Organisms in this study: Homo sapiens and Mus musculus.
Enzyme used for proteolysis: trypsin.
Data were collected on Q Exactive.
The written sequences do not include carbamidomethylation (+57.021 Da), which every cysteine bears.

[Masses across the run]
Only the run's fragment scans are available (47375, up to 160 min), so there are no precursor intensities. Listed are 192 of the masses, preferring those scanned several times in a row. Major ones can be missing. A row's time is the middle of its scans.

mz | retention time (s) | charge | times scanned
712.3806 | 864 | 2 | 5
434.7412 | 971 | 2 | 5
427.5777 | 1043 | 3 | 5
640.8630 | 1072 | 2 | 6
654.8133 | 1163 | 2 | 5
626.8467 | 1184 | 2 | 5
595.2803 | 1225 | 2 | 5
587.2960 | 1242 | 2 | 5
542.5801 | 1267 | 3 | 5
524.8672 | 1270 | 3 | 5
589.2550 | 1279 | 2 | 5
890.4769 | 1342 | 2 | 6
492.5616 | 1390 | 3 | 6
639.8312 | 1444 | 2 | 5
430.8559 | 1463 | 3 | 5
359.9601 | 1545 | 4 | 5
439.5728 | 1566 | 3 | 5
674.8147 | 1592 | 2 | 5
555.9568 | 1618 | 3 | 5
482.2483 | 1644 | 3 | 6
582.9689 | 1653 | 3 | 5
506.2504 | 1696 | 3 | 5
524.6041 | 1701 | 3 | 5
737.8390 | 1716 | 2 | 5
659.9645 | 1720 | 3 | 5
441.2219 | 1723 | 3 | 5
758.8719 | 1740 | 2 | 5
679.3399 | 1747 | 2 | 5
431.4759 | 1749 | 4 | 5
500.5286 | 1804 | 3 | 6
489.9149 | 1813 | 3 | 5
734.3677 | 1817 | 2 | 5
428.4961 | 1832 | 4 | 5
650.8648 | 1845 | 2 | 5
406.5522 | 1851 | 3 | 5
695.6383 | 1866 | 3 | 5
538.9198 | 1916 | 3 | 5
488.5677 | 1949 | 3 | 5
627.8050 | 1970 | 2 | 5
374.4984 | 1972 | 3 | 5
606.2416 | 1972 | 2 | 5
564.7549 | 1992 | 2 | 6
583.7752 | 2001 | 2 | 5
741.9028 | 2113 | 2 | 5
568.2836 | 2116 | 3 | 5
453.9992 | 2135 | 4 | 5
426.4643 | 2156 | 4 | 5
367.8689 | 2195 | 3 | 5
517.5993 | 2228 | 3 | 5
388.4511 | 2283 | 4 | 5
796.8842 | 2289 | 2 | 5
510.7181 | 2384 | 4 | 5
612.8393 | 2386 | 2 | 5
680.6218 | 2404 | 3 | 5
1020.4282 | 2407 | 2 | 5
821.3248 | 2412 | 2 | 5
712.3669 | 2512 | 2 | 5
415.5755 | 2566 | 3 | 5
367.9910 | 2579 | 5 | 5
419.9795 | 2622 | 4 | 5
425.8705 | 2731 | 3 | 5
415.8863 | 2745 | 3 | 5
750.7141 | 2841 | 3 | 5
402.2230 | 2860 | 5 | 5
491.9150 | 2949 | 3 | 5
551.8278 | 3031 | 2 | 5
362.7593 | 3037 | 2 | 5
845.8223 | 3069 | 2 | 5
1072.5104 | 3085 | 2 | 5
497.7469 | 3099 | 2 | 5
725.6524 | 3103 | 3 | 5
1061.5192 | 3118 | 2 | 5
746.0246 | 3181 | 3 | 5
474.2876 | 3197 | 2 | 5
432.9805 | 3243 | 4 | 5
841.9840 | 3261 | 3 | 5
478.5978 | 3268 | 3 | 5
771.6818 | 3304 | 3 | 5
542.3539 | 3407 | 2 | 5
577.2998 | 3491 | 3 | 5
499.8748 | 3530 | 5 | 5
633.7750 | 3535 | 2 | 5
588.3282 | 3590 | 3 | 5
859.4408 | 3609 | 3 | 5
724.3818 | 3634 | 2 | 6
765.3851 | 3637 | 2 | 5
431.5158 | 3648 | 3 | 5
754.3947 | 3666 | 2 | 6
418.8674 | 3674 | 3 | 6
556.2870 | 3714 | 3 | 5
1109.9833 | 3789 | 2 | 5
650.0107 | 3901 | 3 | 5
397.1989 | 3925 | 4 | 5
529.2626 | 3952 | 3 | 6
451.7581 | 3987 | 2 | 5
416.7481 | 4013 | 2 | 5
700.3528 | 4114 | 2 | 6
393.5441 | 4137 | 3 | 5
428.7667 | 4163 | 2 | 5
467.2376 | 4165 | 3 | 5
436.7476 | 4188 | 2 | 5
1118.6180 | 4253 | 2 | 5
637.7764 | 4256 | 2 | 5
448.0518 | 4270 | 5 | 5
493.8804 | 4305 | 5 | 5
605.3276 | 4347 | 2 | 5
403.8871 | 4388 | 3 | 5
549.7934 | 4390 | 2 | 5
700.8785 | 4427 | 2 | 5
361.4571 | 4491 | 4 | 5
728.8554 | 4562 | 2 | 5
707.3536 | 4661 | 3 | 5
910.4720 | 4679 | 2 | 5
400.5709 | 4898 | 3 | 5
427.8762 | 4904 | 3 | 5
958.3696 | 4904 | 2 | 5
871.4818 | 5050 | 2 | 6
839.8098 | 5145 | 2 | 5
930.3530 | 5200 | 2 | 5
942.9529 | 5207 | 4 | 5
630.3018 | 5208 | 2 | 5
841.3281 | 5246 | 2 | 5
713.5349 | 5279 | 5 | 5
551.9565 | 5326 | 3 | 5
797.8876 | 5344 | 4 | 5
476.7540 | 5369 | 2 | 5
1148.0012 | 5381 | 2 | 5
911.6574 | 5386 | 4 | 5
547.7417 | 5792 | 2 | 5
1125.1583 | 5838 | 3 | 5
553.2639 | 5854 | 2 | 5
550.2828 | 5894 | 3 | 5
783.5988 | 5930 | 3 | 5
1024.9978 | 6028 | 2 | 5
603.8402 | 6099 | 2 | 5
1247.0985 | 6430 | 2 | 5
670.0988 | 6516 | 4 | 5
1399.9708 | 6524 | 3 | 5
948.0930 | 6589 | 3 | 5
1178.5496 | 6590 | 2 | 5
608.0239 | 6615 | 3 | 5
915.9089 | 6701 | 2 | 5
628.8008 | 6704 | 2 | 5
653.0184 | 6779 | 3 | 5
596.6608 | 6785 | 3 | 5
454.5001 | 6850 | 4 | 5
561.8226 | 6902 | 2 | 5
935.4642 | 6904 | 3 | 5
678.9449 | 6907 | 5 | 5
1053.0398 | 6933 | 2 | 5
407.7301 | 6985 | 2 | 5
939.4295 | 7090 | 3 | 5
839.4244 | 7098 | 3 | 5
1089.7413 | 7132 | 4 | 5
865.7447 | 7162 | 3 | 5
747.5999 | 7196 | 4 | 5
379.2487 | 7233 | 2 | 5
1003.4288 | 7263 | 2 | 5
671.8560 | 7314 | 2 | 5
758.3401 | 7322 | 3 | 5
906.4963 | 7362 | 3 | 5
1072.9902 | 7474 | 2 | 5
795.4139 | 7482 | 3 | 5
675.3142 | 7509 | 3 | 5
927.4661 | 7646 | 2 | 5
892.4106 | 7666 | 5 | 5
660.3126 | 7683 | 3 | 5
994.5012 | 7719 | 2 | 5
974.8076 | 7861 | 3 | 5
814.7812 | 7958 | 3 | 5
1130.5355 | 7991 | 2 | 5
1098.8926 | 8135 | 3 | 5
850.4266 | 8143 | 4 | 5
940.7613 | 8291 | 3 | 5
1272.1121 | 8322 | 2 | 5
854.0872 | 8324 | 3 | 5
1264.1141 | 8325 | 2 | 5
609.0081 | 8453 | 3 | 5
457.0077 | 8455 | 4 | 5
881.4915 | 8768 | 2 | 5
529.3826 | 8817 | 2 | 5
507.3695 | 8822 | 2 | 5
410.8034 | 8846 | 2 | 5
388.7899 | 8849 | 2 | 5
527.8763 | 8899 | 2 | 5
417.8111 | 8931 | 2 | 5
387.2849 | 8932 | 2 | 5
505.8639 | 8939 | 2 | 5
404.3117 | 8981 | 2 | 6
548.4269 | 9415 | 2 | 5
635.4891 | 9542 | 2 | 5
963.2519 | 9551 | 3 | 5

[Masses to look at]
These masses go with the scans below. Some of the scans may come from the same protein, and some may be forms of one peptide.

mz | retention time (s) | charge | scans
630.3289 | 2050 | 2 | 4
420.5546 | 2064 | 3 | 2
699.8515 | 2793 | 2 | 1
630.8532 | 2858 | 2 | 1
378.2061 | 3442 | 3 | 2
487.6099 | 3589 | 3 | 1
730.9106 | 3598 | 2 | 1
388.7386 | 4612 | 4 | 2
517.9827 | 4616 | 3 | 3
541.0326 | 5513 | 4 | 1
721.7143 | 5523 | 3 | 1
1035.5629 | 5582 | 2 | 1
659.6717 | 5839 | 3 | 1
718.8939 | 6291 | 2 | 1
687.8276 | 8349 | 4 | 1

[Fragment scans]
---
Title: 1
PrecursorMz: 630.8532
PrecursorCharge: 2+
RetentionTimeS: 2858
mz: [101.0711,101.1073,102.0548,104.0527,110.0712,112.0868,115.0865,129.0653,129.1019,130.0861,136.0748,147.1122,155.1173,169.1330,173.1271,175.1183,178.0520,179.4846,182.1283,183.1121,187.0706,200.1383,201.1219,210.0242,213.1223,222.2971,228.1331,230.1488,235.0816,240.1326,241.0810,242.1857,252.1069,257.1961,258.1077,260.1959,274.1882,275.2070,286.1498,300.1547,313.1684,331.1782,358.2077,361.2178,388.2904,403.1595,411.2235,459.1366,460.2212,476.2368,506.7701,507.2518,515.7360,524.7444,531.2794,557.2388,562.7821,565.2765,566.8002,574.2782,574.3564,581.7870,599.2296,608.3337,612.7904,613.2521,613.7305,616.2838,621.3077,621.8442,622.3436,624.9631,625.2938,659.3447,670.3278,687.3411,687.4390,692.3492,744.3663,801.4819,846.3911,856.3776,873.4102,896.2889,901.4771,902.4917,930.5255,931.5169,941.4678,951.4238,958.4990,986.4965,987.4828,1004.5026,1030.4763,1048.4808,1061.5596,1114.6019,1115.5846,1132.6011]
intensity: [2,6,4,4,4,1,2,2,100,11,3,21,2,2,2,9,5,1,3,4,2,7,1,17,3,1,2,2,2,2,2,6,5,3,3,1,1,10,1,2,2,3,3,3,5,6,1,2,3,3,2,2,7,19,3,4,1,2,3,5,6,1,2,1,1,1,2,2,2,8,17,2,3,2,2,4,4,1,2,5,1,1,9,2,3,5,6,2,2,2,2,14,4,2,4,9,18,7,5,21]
Explained peaks:
mz,ion
147.11,y1 +K
275.21,y2 +K
388.29,y3 +L
574.36,y5 +GE
687.44,y6 +I
801.48,y7 +N
930.53,y8 +E
1061.56,y9 +M
531.28,y9^2
1132.60,y10 +A
566.80,y10^2
200.14,b2 +KA
331.18,b3 +M
460.22,b4 +E
687.34,b6 +NI
744.37,b7 +G
873.41,b8 +E
986.50,b9 +L
1114.60,b10 +K
129.10,y1-H2O
130.09,y1-NH3
257.20,y2-H2O
1115.58,y10-NH3
182.13,b2-H2O
183.11,b2-NH3
313.17,b3-H2O
557.24,b5-NH3
670.33,b6-NH3
856.38,b8-NH3
101.11,a1
958.50,a9
621.84,parent-H2O^2
622.34,parent-NH3^2
187.07,int(GE)
228.13,int(NI)
242.19,int(LK)
300.15,int(IGE)
102.05,Imm-E
104.05,Imm-M
Rank 1: KAMENIGELKK
Est. probability: 99%
Source protein: Probable ATP-dependent RNA helicase DDX46 (DDX46, Q7L014, Homo sapiens)

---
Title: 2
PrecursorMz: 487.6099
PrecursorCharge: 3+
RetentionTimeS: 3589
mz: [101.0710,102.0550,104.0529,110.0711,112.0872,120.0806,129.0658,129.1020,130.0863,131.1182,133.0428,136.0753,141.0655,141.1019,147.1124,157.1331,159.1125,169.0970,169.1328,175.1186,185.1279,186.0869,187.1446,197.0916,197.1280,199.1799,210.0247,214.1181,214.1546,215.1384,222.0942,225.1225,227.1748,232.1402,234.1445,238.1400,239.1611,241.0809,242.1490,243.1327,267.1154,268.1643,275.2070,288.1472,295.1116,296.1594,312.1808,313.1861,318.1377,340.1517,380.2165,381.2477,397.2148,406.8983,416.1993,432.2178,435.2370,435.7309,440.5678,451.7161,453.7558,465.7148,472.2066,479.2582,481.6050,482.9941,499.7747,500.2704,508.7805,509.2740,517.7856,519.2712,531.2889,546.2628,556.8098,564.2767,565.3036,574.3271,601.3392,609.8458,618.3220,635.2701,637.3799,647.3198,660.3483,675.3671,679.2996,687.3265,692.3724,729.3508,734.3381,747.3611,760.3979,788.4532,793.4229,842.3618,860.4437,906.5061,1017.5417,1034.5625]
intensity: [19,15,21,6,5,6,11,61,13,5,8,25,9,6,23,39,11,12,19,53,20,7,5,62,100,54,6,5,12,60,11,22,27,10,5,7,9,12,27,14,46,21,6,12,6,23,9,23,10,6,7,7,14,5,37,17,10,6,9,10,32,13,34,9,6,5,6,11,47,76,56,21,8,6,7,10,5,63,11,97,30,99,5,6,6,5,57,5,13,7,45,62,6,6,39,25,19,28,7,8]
Explained peaks:
mz,ion
147.11,y1 +K
275.21,y2 +K
435.24,y3 +C
564.28,y4 +E
692.37,y5 +K
793.42,y6 +T
397.21,y6^2
906.51,y7 +I
453.76,y7^2
1034.56,y8 +Q
517.79,y8^2
574.33,y9^2 +L
609.85,y10^2 +A
406.90,y10^3
243.13,b2 +EL
129.10,y1-H2O
130.09,y1-NH3
1017.54,y8-NH3
508.78,y8-H2O^2
509.27,y8-NH3^2
225.12,b2-H2O
296.16,b3-H2O
102.06,a1
215.14,a2
481.61,parent-H2O^3
313.19,int(ALQ)
101.07,Imm-Q
133.04,Imm-C(cam)
Rank 1: ELALQITKECKK
Est. probability: 99%
Source protein: Probable ATP-dependent RNA helicase DDX46 (DDX46, Q7L014, Homo sapiens)

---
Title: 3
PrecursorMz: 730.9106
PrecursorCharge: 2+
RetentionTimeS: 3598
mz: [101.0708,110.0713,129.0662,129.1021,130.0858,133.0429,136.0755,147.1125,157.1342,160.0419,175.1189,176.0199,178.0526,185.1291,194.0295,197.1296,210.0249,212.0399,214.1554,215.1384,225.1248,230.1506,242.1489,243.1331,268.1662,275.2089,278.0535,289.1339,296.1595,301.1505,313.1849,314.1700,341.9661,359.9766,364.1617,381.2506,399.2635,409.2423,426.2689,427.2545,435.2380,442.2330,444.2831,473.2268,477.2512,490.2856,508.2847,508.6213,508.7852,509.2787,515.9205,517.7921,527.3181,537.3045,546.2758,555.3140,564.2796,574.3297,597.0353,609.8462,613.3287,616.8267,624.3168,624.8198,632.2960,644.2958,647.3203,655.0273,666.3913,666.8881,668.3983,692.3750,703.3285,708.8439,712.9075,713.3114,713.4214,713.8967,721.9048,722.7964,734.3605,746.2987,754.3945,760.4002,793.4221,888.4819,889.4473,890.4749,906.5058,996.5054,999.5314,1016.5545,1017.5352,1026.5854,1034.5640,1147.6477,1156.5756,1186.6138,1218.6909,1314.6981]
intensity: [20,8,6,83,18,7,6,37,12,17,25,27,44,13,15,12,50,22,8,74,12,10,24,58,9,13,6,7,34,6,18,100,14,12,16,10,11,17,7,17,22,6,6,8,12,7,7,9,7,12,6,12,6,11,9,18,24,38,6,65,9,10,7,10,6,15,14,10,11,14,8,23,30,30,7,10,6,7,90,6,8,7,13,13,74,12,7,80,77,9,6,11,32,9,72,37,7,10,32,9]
Same neutral mass as scan 2, at another charge and at about the same time. Recurring here: that scan's y4, y5, y6, y7, y8, y8^2, y9^2 and y10^2.
Explained peaks:
mz,ion
147.11,y1 +K
275.21,y2 +K
435.24,y3 +C
564.28,y4 +E
692.38,y5 +K
793.42,y6 +T
906.51,y7 +I
1034.56,y8 +Q
517.79,y8^2
1147.65,y9 +L
574.33,y9^2
1218.69,y10 +A
609.85,y10^2
666.39,y11^2 +L
243.13,b2 +EL
314.17,b3 +A
427.25,b4 +L
555.31,b5 +Q
668.40,b6 +I
1026.59,b9 +TKE
1186.61,b10 +C
1314.70,b11 +K
129.10,y1-H2O
130.09,y1-NH3
546.28,y4-H2O
1016.55,y8-H2O
1017.54,y8-NH3
508.79,y8-H2O^2
509.28,y8-NH3^2
225.12,b2-H2O
296.16,b3-H2O
409.24,b4-H2O
537.30,b5-H2O
215.14,a2
527.32,a5
721.90,parent-H2O^2
157.13,int(LA-CO)
185.13,int(LA)
214.16,int(LQ-CO)
230.15,int(TK)
242.15,int(LQ)
289.13,int(CK)
313.18,int(ALQ)
426.27,int(LALQ)
101.07,Imm-Q
133.04,Imm-C(cam)
666.89,y11^2 isotope
Rank 1: ELALQITKECKK
Est. probability: 99%
Source protein: Probable ATP-dependent RNA helicase DDX46 (DDX46, Q7L014, Homo sapiens)

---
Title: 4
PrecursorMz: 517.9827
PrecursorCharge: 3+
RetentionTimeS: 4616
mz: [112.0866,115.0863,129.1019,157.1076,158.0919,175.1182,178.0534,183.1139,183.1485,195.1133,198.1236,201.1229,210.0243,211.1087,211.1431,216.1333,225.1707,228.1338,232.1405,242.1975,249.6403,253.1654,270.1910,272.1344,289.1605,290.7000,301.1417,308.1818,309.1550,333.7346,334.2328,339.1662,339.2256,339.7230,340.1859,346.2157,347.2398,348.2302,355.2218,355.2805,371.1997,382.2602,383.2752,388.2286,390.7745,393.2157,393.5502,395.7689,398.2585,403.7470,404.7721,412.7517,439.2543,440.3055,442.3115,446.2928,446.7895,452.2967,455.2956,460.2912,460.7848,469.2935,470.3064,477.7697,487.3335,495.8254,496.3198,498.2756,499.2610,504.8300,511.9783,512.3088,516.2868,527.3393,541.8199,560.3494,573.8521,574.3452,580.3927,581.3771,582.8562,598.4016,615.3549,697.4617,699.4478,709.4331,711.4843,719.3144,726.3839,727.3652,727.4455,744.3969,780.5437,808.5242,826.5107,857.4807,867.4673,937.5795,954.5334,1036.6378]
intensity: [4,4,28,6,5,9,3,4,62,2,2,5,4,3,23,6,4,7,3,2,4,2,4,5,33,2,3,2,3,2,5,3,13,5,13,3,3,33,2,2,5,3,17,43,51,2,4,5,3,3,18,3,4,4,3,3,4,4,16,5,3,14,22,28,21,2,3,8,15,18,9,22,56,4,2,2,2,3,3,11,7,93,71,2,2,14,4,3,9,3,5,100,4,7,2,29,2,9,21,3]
Explained peaks:
mz,ion
175.12,y1 +R
232.14,y2 +G
289.16,y3 +G
388.23,y4 +V
516.29,y5 +Q
615.35,y6 +V
308.18,y6^2
744.40,y7 +E
857.48,y8 +I
954.53,y9 +P
477.77,y9^2
541.82,y10^2 +K
270.19,b2 +RI
383.28,b3 +L
470.31,b4 +S
598.40,b5 +K
348.23,b6^2 +P
404.77,b7^2 +I
937.58,b8 +E
469.29,b8^2
1036.64,b9 +V
582.86,b10^2 +Q
157.11,y1-H2O
158.09,y1-NH3
272.13,y3-NH3
371.20,y4-NH3
499.26,y5-NH3
726.38,y7-H2O
727.37,y7-NH3
253.17,b2-NH3
452.30,b4-H2O
580.39,b5-H2O
581.38,b5-NH3
290.70,b5-H2O^2
339.23,b6-H2O^2
395.77,b7-H2O^2
460.29,b8-H2O^2
460.78,b8-NH3^2
573.85,b10-H2O^2
574.35,b10-NH3^2
242.20,a2
355.28,a3
442.31,a4
511.98,parent-H2O^3
512.31,parent-NH3^3
183.11,int(LS-H2O)
183.15,int(PI-CO)
198.12,int(SK-H2O)
201.12,int(LS)
211.14,int(PI)
216.13,int(SK)
228.13,int(VQ)
340.19,int(PIE)
439.25,int(PIEV)
112.09,Imm-R-NH3
Rank 1: RILSKPIEVQVGGR
Est. probability: 99%
Source protein: Probable ATP-dependent RNA helicase DDX46 (DDX46, Q7L014, Homo sapiens)

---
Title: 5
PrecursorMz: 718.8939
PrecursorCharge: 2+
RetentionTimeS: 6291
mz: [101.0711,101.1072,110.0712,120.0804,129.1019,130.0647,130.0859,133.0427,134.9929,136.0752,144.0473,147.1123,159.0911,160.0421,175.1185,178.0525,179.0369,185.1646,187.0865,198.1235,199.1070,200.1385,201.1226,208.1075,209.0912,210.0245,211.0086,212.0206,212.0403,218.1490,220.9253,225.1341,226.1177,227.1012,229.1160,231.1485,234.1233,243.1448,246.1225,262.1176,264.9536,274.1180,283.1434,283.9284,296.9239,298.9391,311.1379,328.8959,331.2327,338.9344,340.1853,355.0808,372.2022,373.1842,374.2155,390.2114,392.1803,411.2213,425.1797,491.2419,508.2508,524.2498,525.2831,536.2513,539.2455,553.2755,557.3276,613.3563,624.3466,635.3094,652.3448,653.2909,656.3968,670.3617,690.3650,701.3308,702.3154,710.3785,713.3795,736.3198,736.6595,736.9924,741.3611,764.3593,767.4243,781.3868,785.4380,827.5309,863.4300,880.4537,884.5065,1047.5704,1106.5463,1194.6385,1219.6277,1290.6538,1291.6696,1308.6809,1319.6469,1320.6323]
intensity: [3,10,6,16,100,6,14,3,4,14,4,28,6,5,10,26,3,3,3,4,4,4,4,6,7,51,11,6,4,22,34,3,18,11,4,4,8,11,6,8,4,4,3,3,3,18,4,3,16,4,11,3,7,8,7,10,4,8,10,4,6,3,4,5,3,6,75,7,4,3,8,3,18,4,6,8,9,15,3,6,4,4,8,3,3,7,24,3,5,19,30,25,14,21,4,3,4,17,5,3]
Explained peaks:
mz,ion
147.11,y1 +K
218.15,y2 +A
331.23,y3 +L
557.33,y5 +PE
656.40,y6 +V
785.44,y7 +E
884.51,y8 +V
1047.57,y9 +Y
1194.64,y10 +F
1308.68,y11 +N
243.14,b2 +KN
390.21,b3 +F
553.28,b4 +Y
652.34,b5 +V
781.39,b6 +E
880.45,b7 +V
1106.55,b9 +PE
1219.63,b10 +L
129.10,y1-H2O
130.09,y1-NH3
200.14,y2-H2O
201.12,y2-NH3
767.42,y7-H2O
225.13,b2-H2O
226.12,b2-NH3
372.20,b3-H2O
373.18,b3-NH3
536.25,b4-NH3
764.36,b6-NH3
863.43,b7-NH3
101.11,a1
525.28,a4
624.35,a5
710.38,parent-NH3^2
199.11,int(PE-CO)
209.09,int(PE-H2O)
227.10,int(PE)
229.12,int(VE)
234.12,int(NF-CO)
262.12,int(NF)
283.14,int(FY-CO)
311.14,int(FY)
340.19,int(PEL)
392.18,int(YVE)
411.22,int(PELA)
425.18,int(NFY)
524.25,int(NFYV)
539.25,int(FYVE)
120.08,Imm-F
136.08,Imm-Y
Rank 1: KNFYVEVPELAK
Est. probability: 99%
Source protein: Probable ATP-dependent RNA helicase DDX46 (DDX46, Q7L014, Homo sapiens)

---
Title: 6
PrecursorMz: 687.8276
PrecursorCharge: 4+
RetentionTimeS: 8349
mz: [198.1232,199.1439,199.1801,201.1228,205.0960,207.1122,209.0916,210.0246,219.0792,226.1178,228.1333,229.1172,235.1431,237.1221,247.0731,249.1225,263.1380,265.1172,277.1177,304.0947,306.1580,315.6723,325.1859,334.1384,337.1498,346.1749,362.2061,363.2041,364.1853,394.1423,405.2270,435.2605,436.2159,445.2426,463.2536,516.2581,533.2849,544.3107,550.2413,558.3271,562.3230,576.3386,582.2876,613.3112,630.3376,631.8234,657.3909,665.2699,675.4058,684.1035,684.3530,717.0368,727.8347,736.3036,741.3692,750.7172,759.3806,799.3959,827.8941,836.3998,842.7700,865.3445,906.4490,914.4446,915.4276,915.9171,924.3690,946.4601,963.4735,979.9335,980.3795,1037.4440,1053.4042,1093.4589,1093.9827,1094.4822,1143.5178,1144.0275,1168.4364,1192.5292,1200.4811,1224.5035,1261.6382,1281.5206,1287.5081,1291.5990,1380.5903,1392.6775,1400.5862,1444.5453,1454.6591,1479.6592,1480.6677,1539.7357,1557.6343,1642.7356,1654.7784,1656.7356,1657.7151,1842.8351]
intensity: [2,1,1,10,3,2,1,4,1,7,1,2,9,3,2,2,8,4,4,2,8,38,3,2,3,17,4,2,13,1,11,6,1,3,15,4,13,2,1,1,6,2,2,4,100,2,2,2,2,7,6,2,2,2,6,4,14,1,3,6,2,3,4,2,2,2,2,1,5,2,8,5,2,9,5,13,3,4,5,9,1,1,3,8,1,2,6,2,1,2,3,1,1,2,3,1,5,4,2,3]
Explained peaks:
mz,ion
306.16,y2 +MR
405.23,y3 +V
533.28,y4 +Q
630.34,y5 +P
315.67,y5^2
759.38,y6 +E
906.45,y7 +F
963.47,y8 +G
979.93,y16^2
1037.44,y17^2 +D
1093.98,y18^2 +L
1143.52,y19^2 +V
201.12,b2 +VT
364.19,b3 +Y
463.25,b4 +V
562.32,b5 +V
675.41,b6 +L
1261.64,b11
1392.68,b12 +M
1539.74,b13 +F
1654.78,b14 +D
827.89,b14^2
1842.84,b16 +MG
516.26,y4-NH3
613.31,y5-NH3
741.37,y6-H2O
346.17,b3-H2O
445.24,b4-H2O
544.31,b5-H2O
657.39,b6-H2O
435.26,a4
198.12,int(PQ-CO)
199.14,int(VV)
205.10,int(GF)
219.08,int(DM-CO)
226.12,int(PQ)
228.13,int(QV)
229.12,int(LD)
235.14,int(YV-CO)
237.12,int(TY-CO)
247.07,int(DM)
249.12,int(FE-CO)
263.14,int(YV)
265.12,int(TY)
277.12,int(FE)
304.09,int(DMG)
325.19,int(PQV)
334.14,int(GFE)
362.21,int(YVV)
394.14,int(MFD)
550.24,int(DRMF)
1144.03,y19^2 isotope
Rank 1: VTYVVLDEADRMFDMGFEPQVMR
Est. probability: 99%
Source protein: Probable ATP-dependent RNA helicase DDX46 (DDX46, Q7L014, Homo sapiens)

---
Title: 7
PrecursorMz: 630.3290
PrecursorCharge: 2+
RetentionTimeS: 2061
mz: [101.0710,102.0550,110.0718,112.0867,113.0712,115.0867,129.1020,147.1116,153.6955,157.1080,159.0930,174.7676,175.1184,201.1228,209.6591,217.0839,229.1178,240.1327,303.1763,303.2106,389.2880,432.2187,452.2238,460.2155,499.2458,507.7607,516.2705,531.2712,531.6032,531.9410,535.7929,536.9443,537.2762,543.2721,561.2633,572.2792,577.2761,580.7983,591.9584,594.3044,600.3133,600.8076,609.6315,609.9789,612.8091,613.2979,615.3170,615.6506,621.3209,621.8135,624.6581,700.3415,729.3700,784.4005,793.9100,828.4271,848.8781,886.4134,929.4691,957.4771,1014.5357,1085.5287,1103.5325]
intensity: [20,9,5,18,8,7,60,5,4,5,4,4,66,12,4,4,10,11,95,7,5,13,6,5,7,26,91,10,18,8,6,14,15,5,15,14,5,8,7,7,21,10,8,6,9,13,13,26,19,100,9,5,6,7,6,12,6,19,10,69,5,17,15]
Explained peaks:
mz,ion
175.12,y1 +R
303.18,y2 +Q
432.22,y3 +E
561.26,y4 +E
452.22,y6^2 +WR
516.27,y7^2 +K
580.80,y8^2 +E
229.12,b2 +VE
828.43,b6
957.48,b7 +E
1085.53,b8 +Q
543.27,b8^2
157.11,y1-H2O
700.34,y5-NH3
886.41,y6-NH3
507.76,y7-NH3^2
572.28,y8-NH3^2
201.12,a2
621.32,parent-H2O^2
621.81,parent-NH3^2
101.07,Imm-Q
102.06,Imm-E
112.09,Imm-R-NH3
159.09,Imm-W
Rank 1: VEKWREEQR
Est. probability: 99%
Source protein: Probable ATP-dependent RNA helicase DDX46 (DDX46, Q7L014, Homo sapiens)

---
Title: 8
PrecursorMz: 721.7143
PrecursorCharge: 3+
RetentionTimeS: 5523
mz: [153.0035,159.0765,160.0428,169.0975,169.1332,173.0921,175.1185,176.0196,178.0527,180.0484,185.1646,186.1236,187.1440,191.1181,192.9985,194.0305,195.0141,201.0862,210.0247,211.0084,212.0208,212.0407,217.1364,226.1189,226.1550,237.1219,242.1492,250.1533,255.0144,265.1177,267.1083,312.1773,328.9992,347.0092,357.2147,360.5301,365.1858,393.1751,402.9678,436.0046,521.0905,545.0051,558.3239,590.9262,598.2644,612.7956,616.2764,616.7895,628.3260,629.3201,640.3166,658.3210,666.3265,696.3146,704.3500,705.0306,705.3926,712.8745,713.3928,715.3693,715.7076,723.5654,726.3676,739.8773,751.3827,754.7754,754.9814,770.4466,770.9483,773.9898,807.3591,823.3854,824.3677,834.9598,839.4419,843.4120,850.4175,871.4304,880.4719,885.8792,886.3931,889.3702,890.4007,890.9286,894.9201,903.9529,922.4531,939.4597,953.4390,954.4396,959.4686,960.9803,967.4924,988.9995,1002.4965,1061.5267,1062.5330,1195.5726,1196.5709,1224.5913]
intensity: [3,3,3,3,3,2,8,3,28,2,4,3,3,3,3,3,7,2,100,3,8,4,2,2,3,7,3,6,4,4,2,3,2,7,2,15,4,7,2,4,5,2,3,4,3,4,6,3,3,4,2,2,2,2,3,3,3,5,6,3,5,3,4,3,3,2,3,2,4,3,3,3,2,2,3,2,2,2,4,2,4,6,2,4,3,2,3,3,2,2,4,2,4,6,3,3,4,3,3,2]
Explained peaks:
mz,ion
365.19,y3 +SMK
823.39,y7
922.45,y8 +V
1195.57,y10 +SW
186.12,b2 +GK
628.33,b6
169.10,b2-NH3
226.12,b3-NH3
715.37,parent-NH3^3
715.71,parent-NH3^3 isotope
1196.57,y10 isotope
Rank 1: GKGCPKPIKSWVQCGISMK at M+2
Est. probability: 45%
Source protein: Probable ATP-dependent RNA helicase DDX46 (DDX46, Q7L014, Homo sapiens), if the peptide is right

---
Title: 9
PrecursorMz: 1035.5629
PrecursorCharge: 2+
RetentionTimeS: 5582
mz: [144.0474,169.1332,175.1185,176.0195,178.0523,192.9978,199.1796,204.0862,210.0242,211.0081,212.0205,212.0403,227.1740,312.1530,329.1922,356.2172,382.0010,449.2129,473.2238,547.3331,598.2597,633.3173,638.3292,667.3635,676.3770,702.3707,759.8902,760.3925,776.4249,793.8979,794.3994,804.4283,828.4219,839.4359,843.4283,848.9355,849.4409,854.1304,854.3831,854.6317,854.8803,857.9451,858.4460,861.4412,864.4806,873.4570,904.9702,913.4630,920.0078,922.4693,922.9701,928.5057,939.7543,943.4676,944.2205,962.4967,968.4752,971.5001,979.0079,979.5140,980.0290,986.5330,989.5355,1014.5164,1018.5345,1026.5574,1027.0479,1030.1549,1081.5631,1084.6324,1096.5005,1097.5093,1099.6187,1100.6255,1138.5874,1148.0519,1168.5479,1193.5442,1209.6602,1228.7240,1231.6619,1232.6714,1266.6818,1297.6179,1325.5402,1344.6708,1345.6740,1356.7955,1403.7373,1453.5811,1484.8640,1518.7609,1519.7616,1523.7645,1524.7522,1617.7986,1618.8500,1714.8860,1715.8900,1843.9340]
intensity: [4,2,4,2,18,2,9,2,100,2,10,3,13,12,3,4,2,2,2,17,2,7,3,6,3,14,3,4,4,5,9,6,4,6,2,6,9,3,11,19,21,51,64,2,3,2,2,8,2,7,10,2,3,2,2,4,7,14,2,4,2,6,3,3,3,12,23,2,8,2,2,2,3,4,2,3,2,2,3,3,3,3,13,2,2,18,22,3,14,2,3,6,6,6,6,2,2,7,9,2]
Explained peaks:
mz,ion
547.33,y4
676.38,y5 +E
839.44,y6 +Y
968.48,y7 +E
1081.56,y8 +I
1209.66,y9 +K
1266.68,y10 +G
1403.74,y11 +H
702.37,y11^2
1518.76,y12 +D
759.89,y12^2
1714.89,y14 +PV
857.95,y14^2
1843.93,y15 +E
922.47,y15^2
979.01,y16^2 +L
227.17,b2 +LL
356.22,b3 +E
667.36,b6 +PVD
804.43,b7 +H
861.44,b8 +G
989.54,b9 +K
1231.66,b11 +IE
1523.76,b13 +YE
962.50,b16^2 +PFR
848.94,y14-H2O^2
849.44,y14-NH3^2
913.46,y15-H2O^2
843.43,b8-H2O
199.18,a2
776.42,a7
1026.56,parent-H2O^2
1027.05,parent-NH3^2
312.15,int(PVD)
449.21,int(PVDH)
760.39,y12^2 isotope
858.45,y14^2 isotope
922.97,y15^2 isotope
979.51,y16^2 isotope
1232.67,b11 isotope
1519.76,y12 isotope
1715.89,y14 isotope
Rank 1: LLEPVDHGKIEYEPFRK
Est. probability: 90%
Source protein: Probable ATP-dependent RNA helicase DDX46 (DDX46, Q7L014, Homo sapiens)

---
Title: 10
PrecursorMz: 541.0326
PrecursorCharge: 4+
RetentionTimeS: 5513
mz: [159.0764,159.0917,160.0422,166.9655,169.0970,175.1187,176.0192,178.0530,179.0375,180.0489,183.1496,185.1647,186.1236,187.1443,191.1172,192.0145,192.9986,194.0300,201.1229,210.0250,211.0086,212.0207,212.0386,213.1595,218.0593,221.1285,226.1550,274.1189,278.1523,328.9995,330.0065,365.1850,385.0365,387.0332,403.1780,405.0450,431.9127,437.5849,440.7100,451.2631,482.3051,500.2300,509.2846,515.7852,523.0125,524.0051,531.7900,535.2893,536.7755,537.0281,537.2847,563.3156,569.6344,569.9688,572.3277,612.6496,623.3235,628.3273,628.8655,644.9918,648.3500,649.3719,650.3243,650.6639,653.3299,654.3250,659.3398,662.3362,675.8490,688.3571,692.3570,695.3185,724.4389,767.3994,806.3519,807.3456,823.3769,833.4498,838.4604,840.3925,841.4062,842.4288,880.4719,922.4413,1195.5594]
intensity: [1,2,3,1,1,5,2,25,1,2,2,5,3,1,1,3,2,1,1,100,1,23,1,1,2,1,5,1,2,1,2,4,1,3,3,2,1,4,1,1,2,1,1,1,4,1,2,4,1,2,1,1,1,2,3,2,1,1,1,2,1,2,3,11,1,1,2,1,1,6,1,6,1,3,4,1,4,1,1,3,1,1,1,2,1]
Explained peaks:
mz,ion
278.15,y2 +MK
365.19,y3 +S
535.29,y5 +GI
695.32,y6 +C
823.38,y7 +Q
922.44,y8 +V
1195.56,y10 +SW
662.34,y11^2 +K
767.40,y13^2 +PI
659.34,y17^3
186.12,b2 +GK
403.18,b4 +GC
500.23,b5 +P
628.33,b6 +K
838.46,b8 +PI
842.43,b15^2
806.35,y7-NH3
653.33,y11-H2O^2
169.10,b2-NH3
536.78,parent-NH3^4
159.09,Imm-W
537.03,parent-NH3^4 isotope
Rank 1: GKGCPKPIKSWVQCGISMK
Est. probability: 99%
Source protein: Probable ATP-dependent RNA helicase DDX46 (DDX46, Q7L014, Homo sapiens)

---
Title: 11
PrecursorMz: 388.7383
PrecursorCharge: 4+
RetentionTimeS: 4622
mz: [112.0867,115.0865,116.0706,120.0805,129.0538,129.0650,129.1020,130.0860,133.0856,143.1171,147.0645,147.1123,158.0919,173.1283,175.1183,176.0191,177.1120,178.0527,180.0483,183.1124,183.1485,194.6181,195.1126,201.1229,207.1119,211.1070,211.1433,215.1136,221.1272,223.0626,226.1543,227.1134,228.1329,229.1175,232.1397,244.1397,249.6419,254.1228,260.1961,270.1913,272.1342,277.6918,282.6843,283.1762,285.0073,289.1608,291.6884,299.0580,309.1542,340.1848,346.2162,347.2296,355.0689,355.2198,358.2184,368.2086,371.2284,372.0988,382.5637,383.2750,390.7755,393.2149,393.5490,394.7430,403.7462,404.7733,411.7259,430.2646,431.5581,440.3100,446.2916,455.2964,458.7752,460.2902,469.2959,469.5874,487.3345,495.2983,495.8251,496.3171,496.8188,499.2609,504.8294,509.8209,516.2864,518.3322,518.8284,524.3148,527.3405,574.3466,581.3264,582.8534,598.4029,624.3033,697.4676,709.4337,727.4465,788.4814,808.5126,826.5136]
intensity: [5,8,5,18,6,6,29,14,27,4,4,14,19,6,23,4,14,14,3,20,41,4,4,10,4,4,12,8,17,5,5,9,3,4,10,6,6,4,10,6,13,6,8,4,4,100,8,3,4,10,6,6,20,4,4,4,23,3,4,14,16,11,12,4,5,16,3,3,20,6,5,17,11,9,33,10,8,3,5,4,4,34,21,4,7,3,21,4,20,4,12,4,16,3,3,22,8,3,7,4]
Same neutral mass as scan 4, in a different charge state and at about the same time. Shared peaks include scan 4's b5, b7^2, b8^2, b10^2, y1, y2, y3 and y5.
Explained peaks:
mz,ion
175.12,y1 +R
232.14,y2 +G
289.16,y3 +G
194.62,y4^2 +V
516.29,y5 +Q
270.19,b2 +RI
383.28,b3 +L
598.40,b5 +SK
404.77,b7^2 +PI
469.30,b8^2 +E
518.83,b9^2 +V
582.85,b10^2 +Q
158.09,y1-NH3
215.11,y2-NH3
272.13,y3-NH3
499.26,y5-NH3
460.29,b8-H2O^2
509.82,b9-H2O^2
574.35,b10-NH3^2
340.18,int(PIE)
112.09,Imm-R-NH3
Rank 1: RILSKPIEVQVGGR
Est. probability: 99%
Source protein: Probable ATP-dependent RNA helicase DDX46 (DDX46, Q7L014, Homo sapiens)

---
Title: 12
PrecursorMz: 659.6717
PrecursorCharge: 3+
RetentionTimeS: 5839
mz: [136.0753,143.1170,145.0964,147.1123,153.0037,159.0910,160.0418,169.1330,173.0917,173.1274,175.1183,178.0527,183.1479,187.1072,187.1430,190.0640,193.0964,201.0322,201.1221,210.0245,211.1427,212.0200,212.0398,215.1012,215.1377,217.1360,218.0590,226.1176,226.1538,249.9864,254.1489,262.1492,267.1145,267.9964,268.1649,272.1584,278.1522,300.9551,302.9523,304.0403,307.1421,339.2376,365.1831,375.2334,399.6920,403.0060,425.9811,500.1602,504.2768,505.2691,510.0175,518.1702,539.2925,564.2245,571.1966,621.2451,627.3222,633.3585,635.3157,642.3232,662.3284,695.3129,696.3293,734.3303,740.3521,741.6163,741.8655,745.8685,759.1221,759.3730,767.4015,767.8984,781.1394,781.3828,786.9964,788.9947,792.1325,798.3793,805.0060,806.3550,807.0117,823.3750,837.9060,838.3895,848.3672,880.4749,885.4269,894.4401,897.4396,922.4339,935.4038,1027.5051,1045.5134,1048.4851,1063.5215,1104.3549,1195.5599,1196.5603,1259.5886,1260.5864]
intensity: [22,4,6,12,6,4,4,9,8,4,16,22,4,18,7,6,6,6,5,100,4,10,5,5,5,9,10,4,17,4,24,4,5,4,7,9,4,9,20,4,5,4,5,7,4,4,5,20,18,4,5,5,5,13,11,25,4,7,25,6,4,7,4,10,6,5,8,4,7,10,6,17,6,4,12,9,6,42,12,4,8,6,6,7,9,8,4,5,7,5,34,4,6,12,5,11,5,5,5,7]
Explained peaks:
mz,ion
147.11,y1 +K
278.15,y2 +M
365.18,y3 +S
695.31,y6 +CGI
823.38,y7 +Q
922.43,y8 +V
1195.56,y10 +SW
662.33,y11^2 +K
767.40,y13^2 +PI
218.06,b2 +GC
806.36,y7-NH3
190.06,a2
159.09,Imm-W
767.90,y13^2 isotope
1196.56,y10 isotope
Rank 1: GCPKPIKSWVQCGISMK at M+1
Est. probability: 90%
Source protein: Probable ATP-dependent RNA helicase DDX46 (DDX46, Q7L014, Homo sapiens)

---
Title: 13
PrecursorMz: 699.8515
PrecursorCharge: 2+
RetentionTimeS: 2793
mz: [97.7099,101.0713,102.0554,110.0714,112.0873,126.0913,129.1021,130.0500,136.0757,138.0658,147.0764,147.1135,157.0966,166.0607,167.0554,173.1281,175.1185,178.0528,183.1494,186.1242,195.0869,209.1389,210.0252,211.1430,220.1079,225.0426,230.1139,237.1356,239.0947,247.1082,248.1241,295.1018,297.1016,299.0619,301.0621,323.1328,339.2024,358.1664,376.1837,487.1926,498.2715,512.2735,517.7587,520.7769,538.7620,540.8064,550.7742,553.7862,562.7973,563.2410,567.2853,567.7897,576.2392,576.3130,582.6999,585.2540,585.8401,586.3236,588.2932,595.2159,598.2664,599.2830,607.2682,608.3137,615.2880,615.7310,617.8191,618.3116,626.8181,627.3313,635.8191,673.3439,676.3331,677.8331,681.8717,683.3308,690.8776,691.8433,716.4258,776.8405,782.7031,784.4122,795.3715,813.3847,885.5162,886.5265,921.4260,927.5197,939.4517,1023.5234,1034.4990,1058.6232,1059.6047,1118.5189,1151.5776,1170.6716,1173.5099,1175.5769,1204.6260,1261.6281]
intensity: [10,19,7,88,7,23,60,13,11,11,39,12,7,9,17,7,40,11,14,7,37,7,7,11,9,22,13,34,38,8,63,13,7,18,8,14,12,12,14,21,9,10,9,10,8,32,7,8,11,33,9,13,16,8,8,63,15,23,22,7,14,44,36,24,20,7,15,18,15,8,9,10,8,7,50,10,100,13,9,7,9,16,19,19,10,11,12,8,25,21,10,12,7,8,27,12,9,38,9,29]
Explained peaks:
mz,ion
147.08,y1 +Q
248.12,y2 +T
376.18,y3 +Q
586.32,y5 +PI
784.41,y7 +PT
1204.63,y10 +YEK
1261.63,y11 +G
195.09,b2 +HG
487.19,b4 +YE
615.29,b5 +K
813.38,b7 +PT
1023.52,b9 +PI
512.27,b9^2
1151.58,b10 +Q
626.82,b11^2 +T
130.05,y1-NH3
230.11,y2-H2O
358.17,y3-H2O
598.27,b5-NH3
795.37,b7-H2O
567.29,b10-H2O^2
567.79,b10-NH3^2
617.82,b11-H2O^2
618.31,b11-NH3^2
339.20,int(PIQ)
101.07,Imm-Q
102.06,Imm-E
110.07,Imm-H
136.08,Imm-Y
Rank 1: HGYEKPTPIQTQ
Est. probability: 99%
Source protein: Probable ATP-dependent RNA helicase DDX46 (DDX46, Q7L014, Homo sapiens)

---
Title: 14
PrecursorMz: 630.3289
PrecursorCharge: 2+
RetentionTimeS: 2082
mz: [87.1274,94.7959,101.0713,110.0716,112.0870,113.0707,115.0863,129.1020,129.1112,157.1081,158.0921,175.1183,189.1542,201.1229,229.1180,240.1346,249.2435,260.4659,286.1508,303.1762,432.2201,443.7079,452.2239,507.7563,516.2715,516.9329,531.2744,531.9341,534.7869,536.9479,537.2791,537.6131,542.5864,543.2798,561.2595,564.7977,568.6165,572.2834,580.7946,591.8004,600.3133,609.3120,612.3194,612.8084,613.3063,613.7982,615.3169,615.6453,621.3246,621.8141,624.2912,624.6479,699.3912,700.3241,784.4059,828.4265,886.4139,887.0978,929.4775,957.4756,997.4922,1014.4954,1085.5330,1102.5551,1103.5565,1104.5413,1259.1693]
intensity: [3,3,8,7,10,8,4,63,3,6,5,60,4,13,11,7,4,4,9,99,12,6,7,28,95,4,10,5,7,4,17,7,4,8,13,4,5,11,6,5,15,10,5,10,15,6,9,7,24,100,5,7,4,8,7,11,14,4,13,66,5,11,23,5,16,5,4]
Same precursor as scan 7 and at about the same time. Recurring here: scan 7's b8, y1, y2, y3, y4, y6^2, y7^2 and y8^2.
Explained peaks:
mz,ion
175.12,y1 +R
303.18,y2 +Q
432.22,y3 +E
561.26,y4 +E
452.22,y6^2 +WR
516.27,y7^2 +K
580.79,y8^2 +E
229.12,b2 +VE
699.39,b5 +KWR
828.43,b6 +E
957.48,b7 +E
1085.53,b8 +Q
157.11,y1-H2O
158.09,y1-NH3
286.15,y2-NH3
886.41,y6-NH3
443.71,y6-NH3^2
507.76,y7-NH3^2
572.28,y8-NH3^2
201.12,a2
929.48,a7
621.32,parent-H2O^2
621.81,parent-NH3^2
101.07,Imm-Q
112.09,Imm-R-NH3
Rank 1: VEKWREEQR
Est. probability: 99%
Source protein: Probable ATP-dependent RNA helicase DDX46 (DDX46, Q7L014, Homo sapiens)

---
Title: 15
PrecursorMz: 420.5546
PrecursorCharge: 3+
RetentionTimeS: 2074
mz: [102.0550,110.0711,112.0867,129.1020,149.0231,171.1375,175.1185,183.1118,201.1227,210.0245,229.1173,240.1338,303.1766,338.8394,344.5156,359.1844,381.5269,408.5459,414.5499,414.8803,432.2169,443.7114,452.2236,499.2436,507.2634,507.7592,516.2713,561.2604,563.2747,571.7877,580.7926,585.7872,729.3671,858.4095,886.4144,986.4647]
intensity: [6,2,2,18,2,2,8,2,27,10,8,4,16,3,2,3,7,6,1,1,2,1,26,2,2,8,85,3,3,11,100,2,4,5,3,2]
Same neutral mass as scan 14, at another charge and at about the same time. Recurring here: scan 14's b2, y1, y2, y3, y4, y6^2, y7^2 and y8^2.
Explained peaks:
mz,ion
175.12,y1 +R
303.18,y2 +Q
432.22,y3 +E
561.26,y4 +E
359.18,y5^2 +R
452.22,y6^2 +W
516.27,y7^2 +K
344.52,y7^3
580.79,y8^2 +E
229.12,b2 +VE
886.41,y6-NH3
443.71,y6-NH3^2
507.26,y7-H2O^2
507.76,y7-NH3^2
571.79,y8-H2O^2
201.12,a2
414.55,parent-H2O^3
414.88,parent-NH3^3
102.06,Imm-E
112.09,Imm-R-NH3
Rank 1: VEKWREEQR
Est. probability: 99%
Source protein: Probable ATP-dependent RNA helicase DDX46 (DDX46, Q7L014, Homo sapiens)

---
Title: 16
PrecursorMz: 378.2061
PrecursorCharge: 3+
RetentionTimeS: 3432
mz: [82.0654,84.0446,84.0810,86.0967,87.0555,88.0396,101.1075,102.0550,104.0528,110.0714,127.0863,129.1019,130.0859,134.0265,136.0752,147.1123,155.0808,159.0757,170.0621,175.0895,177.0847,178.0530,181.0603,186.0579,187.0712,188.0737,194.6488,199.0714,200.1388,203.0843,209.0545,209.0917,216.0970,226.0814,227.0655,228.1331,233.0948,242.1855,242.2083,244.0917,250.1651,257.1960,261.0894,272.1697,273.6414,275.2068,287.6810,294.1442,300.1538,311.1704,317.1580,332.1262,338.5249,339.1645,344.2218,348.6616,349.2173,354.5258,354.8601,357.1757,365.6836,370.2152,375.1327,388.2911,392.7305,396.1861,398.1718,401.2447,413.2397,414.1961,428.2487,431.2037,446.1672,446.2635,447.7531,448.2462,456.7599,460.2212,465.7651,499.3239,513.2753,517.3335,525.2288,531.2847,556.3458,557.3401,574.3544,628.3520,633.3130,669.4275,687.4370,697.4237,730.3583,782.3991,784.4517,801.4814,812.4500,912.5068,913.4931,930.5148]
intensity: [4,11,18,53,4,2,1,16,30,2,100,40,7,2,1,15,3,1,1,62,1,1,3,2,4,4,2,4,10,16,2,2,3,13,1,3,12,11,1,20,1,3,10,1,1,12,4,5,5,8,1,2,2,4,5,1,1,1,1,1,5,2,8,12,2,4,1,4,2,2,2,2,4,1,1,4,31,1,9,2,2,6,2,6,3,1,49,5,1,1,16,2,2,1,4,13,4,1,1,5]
Relative to scan 1, this peptide measures about 128.10 Da lighter. Shared peaks include that scan's y1, y2, y3, y5, y6, y7, y8 and y9^2. Moved by the same mass: that scan's b3 to 203.08 (b2 here), b4 to 332.13 (b3 here).
Explained peaks:
mz,ion
147.11,y1 +K
275.21,y2 +K
388.29,y3 +L
194.65,y3^2
517.33,y4 +E
574.35,y5 +G
287.68,y5^2
687.44,y6 +I
344.22,y6^2
801.48,y7 +N
401.24,y7^2
930.51,y8 +E
465.77,y8^2
531.28,y9^2 +M
354.53,y9^3
203.08,b2 +AM
332.13,b3 +E
446.17,b4 +N
129.10,y1-H2O
130.09,y1-NH3
257.20,y2-H2O
499.32,y4-H2O
250.17,y4-H2O^2
556.35,y5-H2O
669.43,y6-H2O
784.45,y7-NH3
392.73,y7-NH3^2
912.51,y8-H2O
913.49,y8-NH3
456.76,y8-H2O^2
175.09,a2
159.08,int(GE-CO)
187.07,int(GE)
200.14,int(NI-CO)
216.10,int(EN-CO)
226.08,int(EN-H2O)
228.13,int(NI)
233.09,int(ME-CO)
242.19,int(LK)
244.09,int(EN)
261.09,int(ME)
300.15,int(IGE)
339.16,int(ENI-H2O)
357.18,int(ENI)
375.13,int(MEN)
413.24,int(IGEL)
414.20,int(ENIG)
428.25,int(GELK)
84.04,Imm-E-H2O
84.08,Imm-K-NH3
86.10,Imm-L/I
87.06,Imm-N
101.11,Imm-K
102.06,Imm-E
104.05,Imm-M
354.86,y9^3 isotope
Rank 1: AMENIGELKK
Est. probability: 99%
Source protein: Probable ATP-dependent RNA helicase DDX46 (DDX46, Q7L014, Homo sapiens)

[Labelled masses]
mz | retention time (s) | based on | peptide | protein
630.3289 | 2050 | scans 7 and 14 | VEKWREEQR | DDX46
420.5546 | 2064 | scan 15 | VEKWREEQR | DDX46
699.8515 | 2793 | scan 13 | HGYEKPTPIQTQ | DDX46
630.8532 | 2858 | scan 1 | KAMENIGELKK | DDX46
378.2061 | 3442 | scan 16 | AMENIGELKK | DDX46
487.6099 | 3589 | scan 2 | ELALQITKECKK | DDX46
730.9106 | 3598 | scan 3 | ELALQITKECKK | DDX46
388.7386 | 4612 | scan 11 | RILSKPIEVQVGGR | DDX46
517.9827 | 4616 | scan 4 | RILSKPIEVQVGGR | DDX46
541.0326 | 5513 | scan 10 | GKGCPKPIKSWVQCGISMK | DDX46
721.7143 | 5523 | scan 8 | GKGCPKPIKSWVQCGISMK at M+2 (only a guess) | DDX46, if the peptide is right
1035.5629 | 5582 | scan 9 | LLEPVDHGKIEYEPFRK | DDX46
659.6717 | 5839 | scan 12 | GCPKPIKSWVQCGISMK at M+1 | DDX46
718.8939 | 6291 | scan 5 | KNFYVEVPELAK | DDX46
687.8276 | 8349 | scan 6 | VTYVVLDEADRMFDMGFEPQVMR | DDX46

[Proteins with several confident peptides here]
- Scans 1, 2, 3, 4, 5, 6, 7, 9, 10, 11, 12, 13, 14, 15 and 16: 11 peptides of Probable ATP-dependent RNA helicase DDX46 (DDX46, Q7L014, Homo sapiens). These scans cover residues 167-175, 177-187, 317-344, 364-382, 390-401, 456-467, 523-545 and 573-586 of its 1031 residues. Scan 8 may belong here too.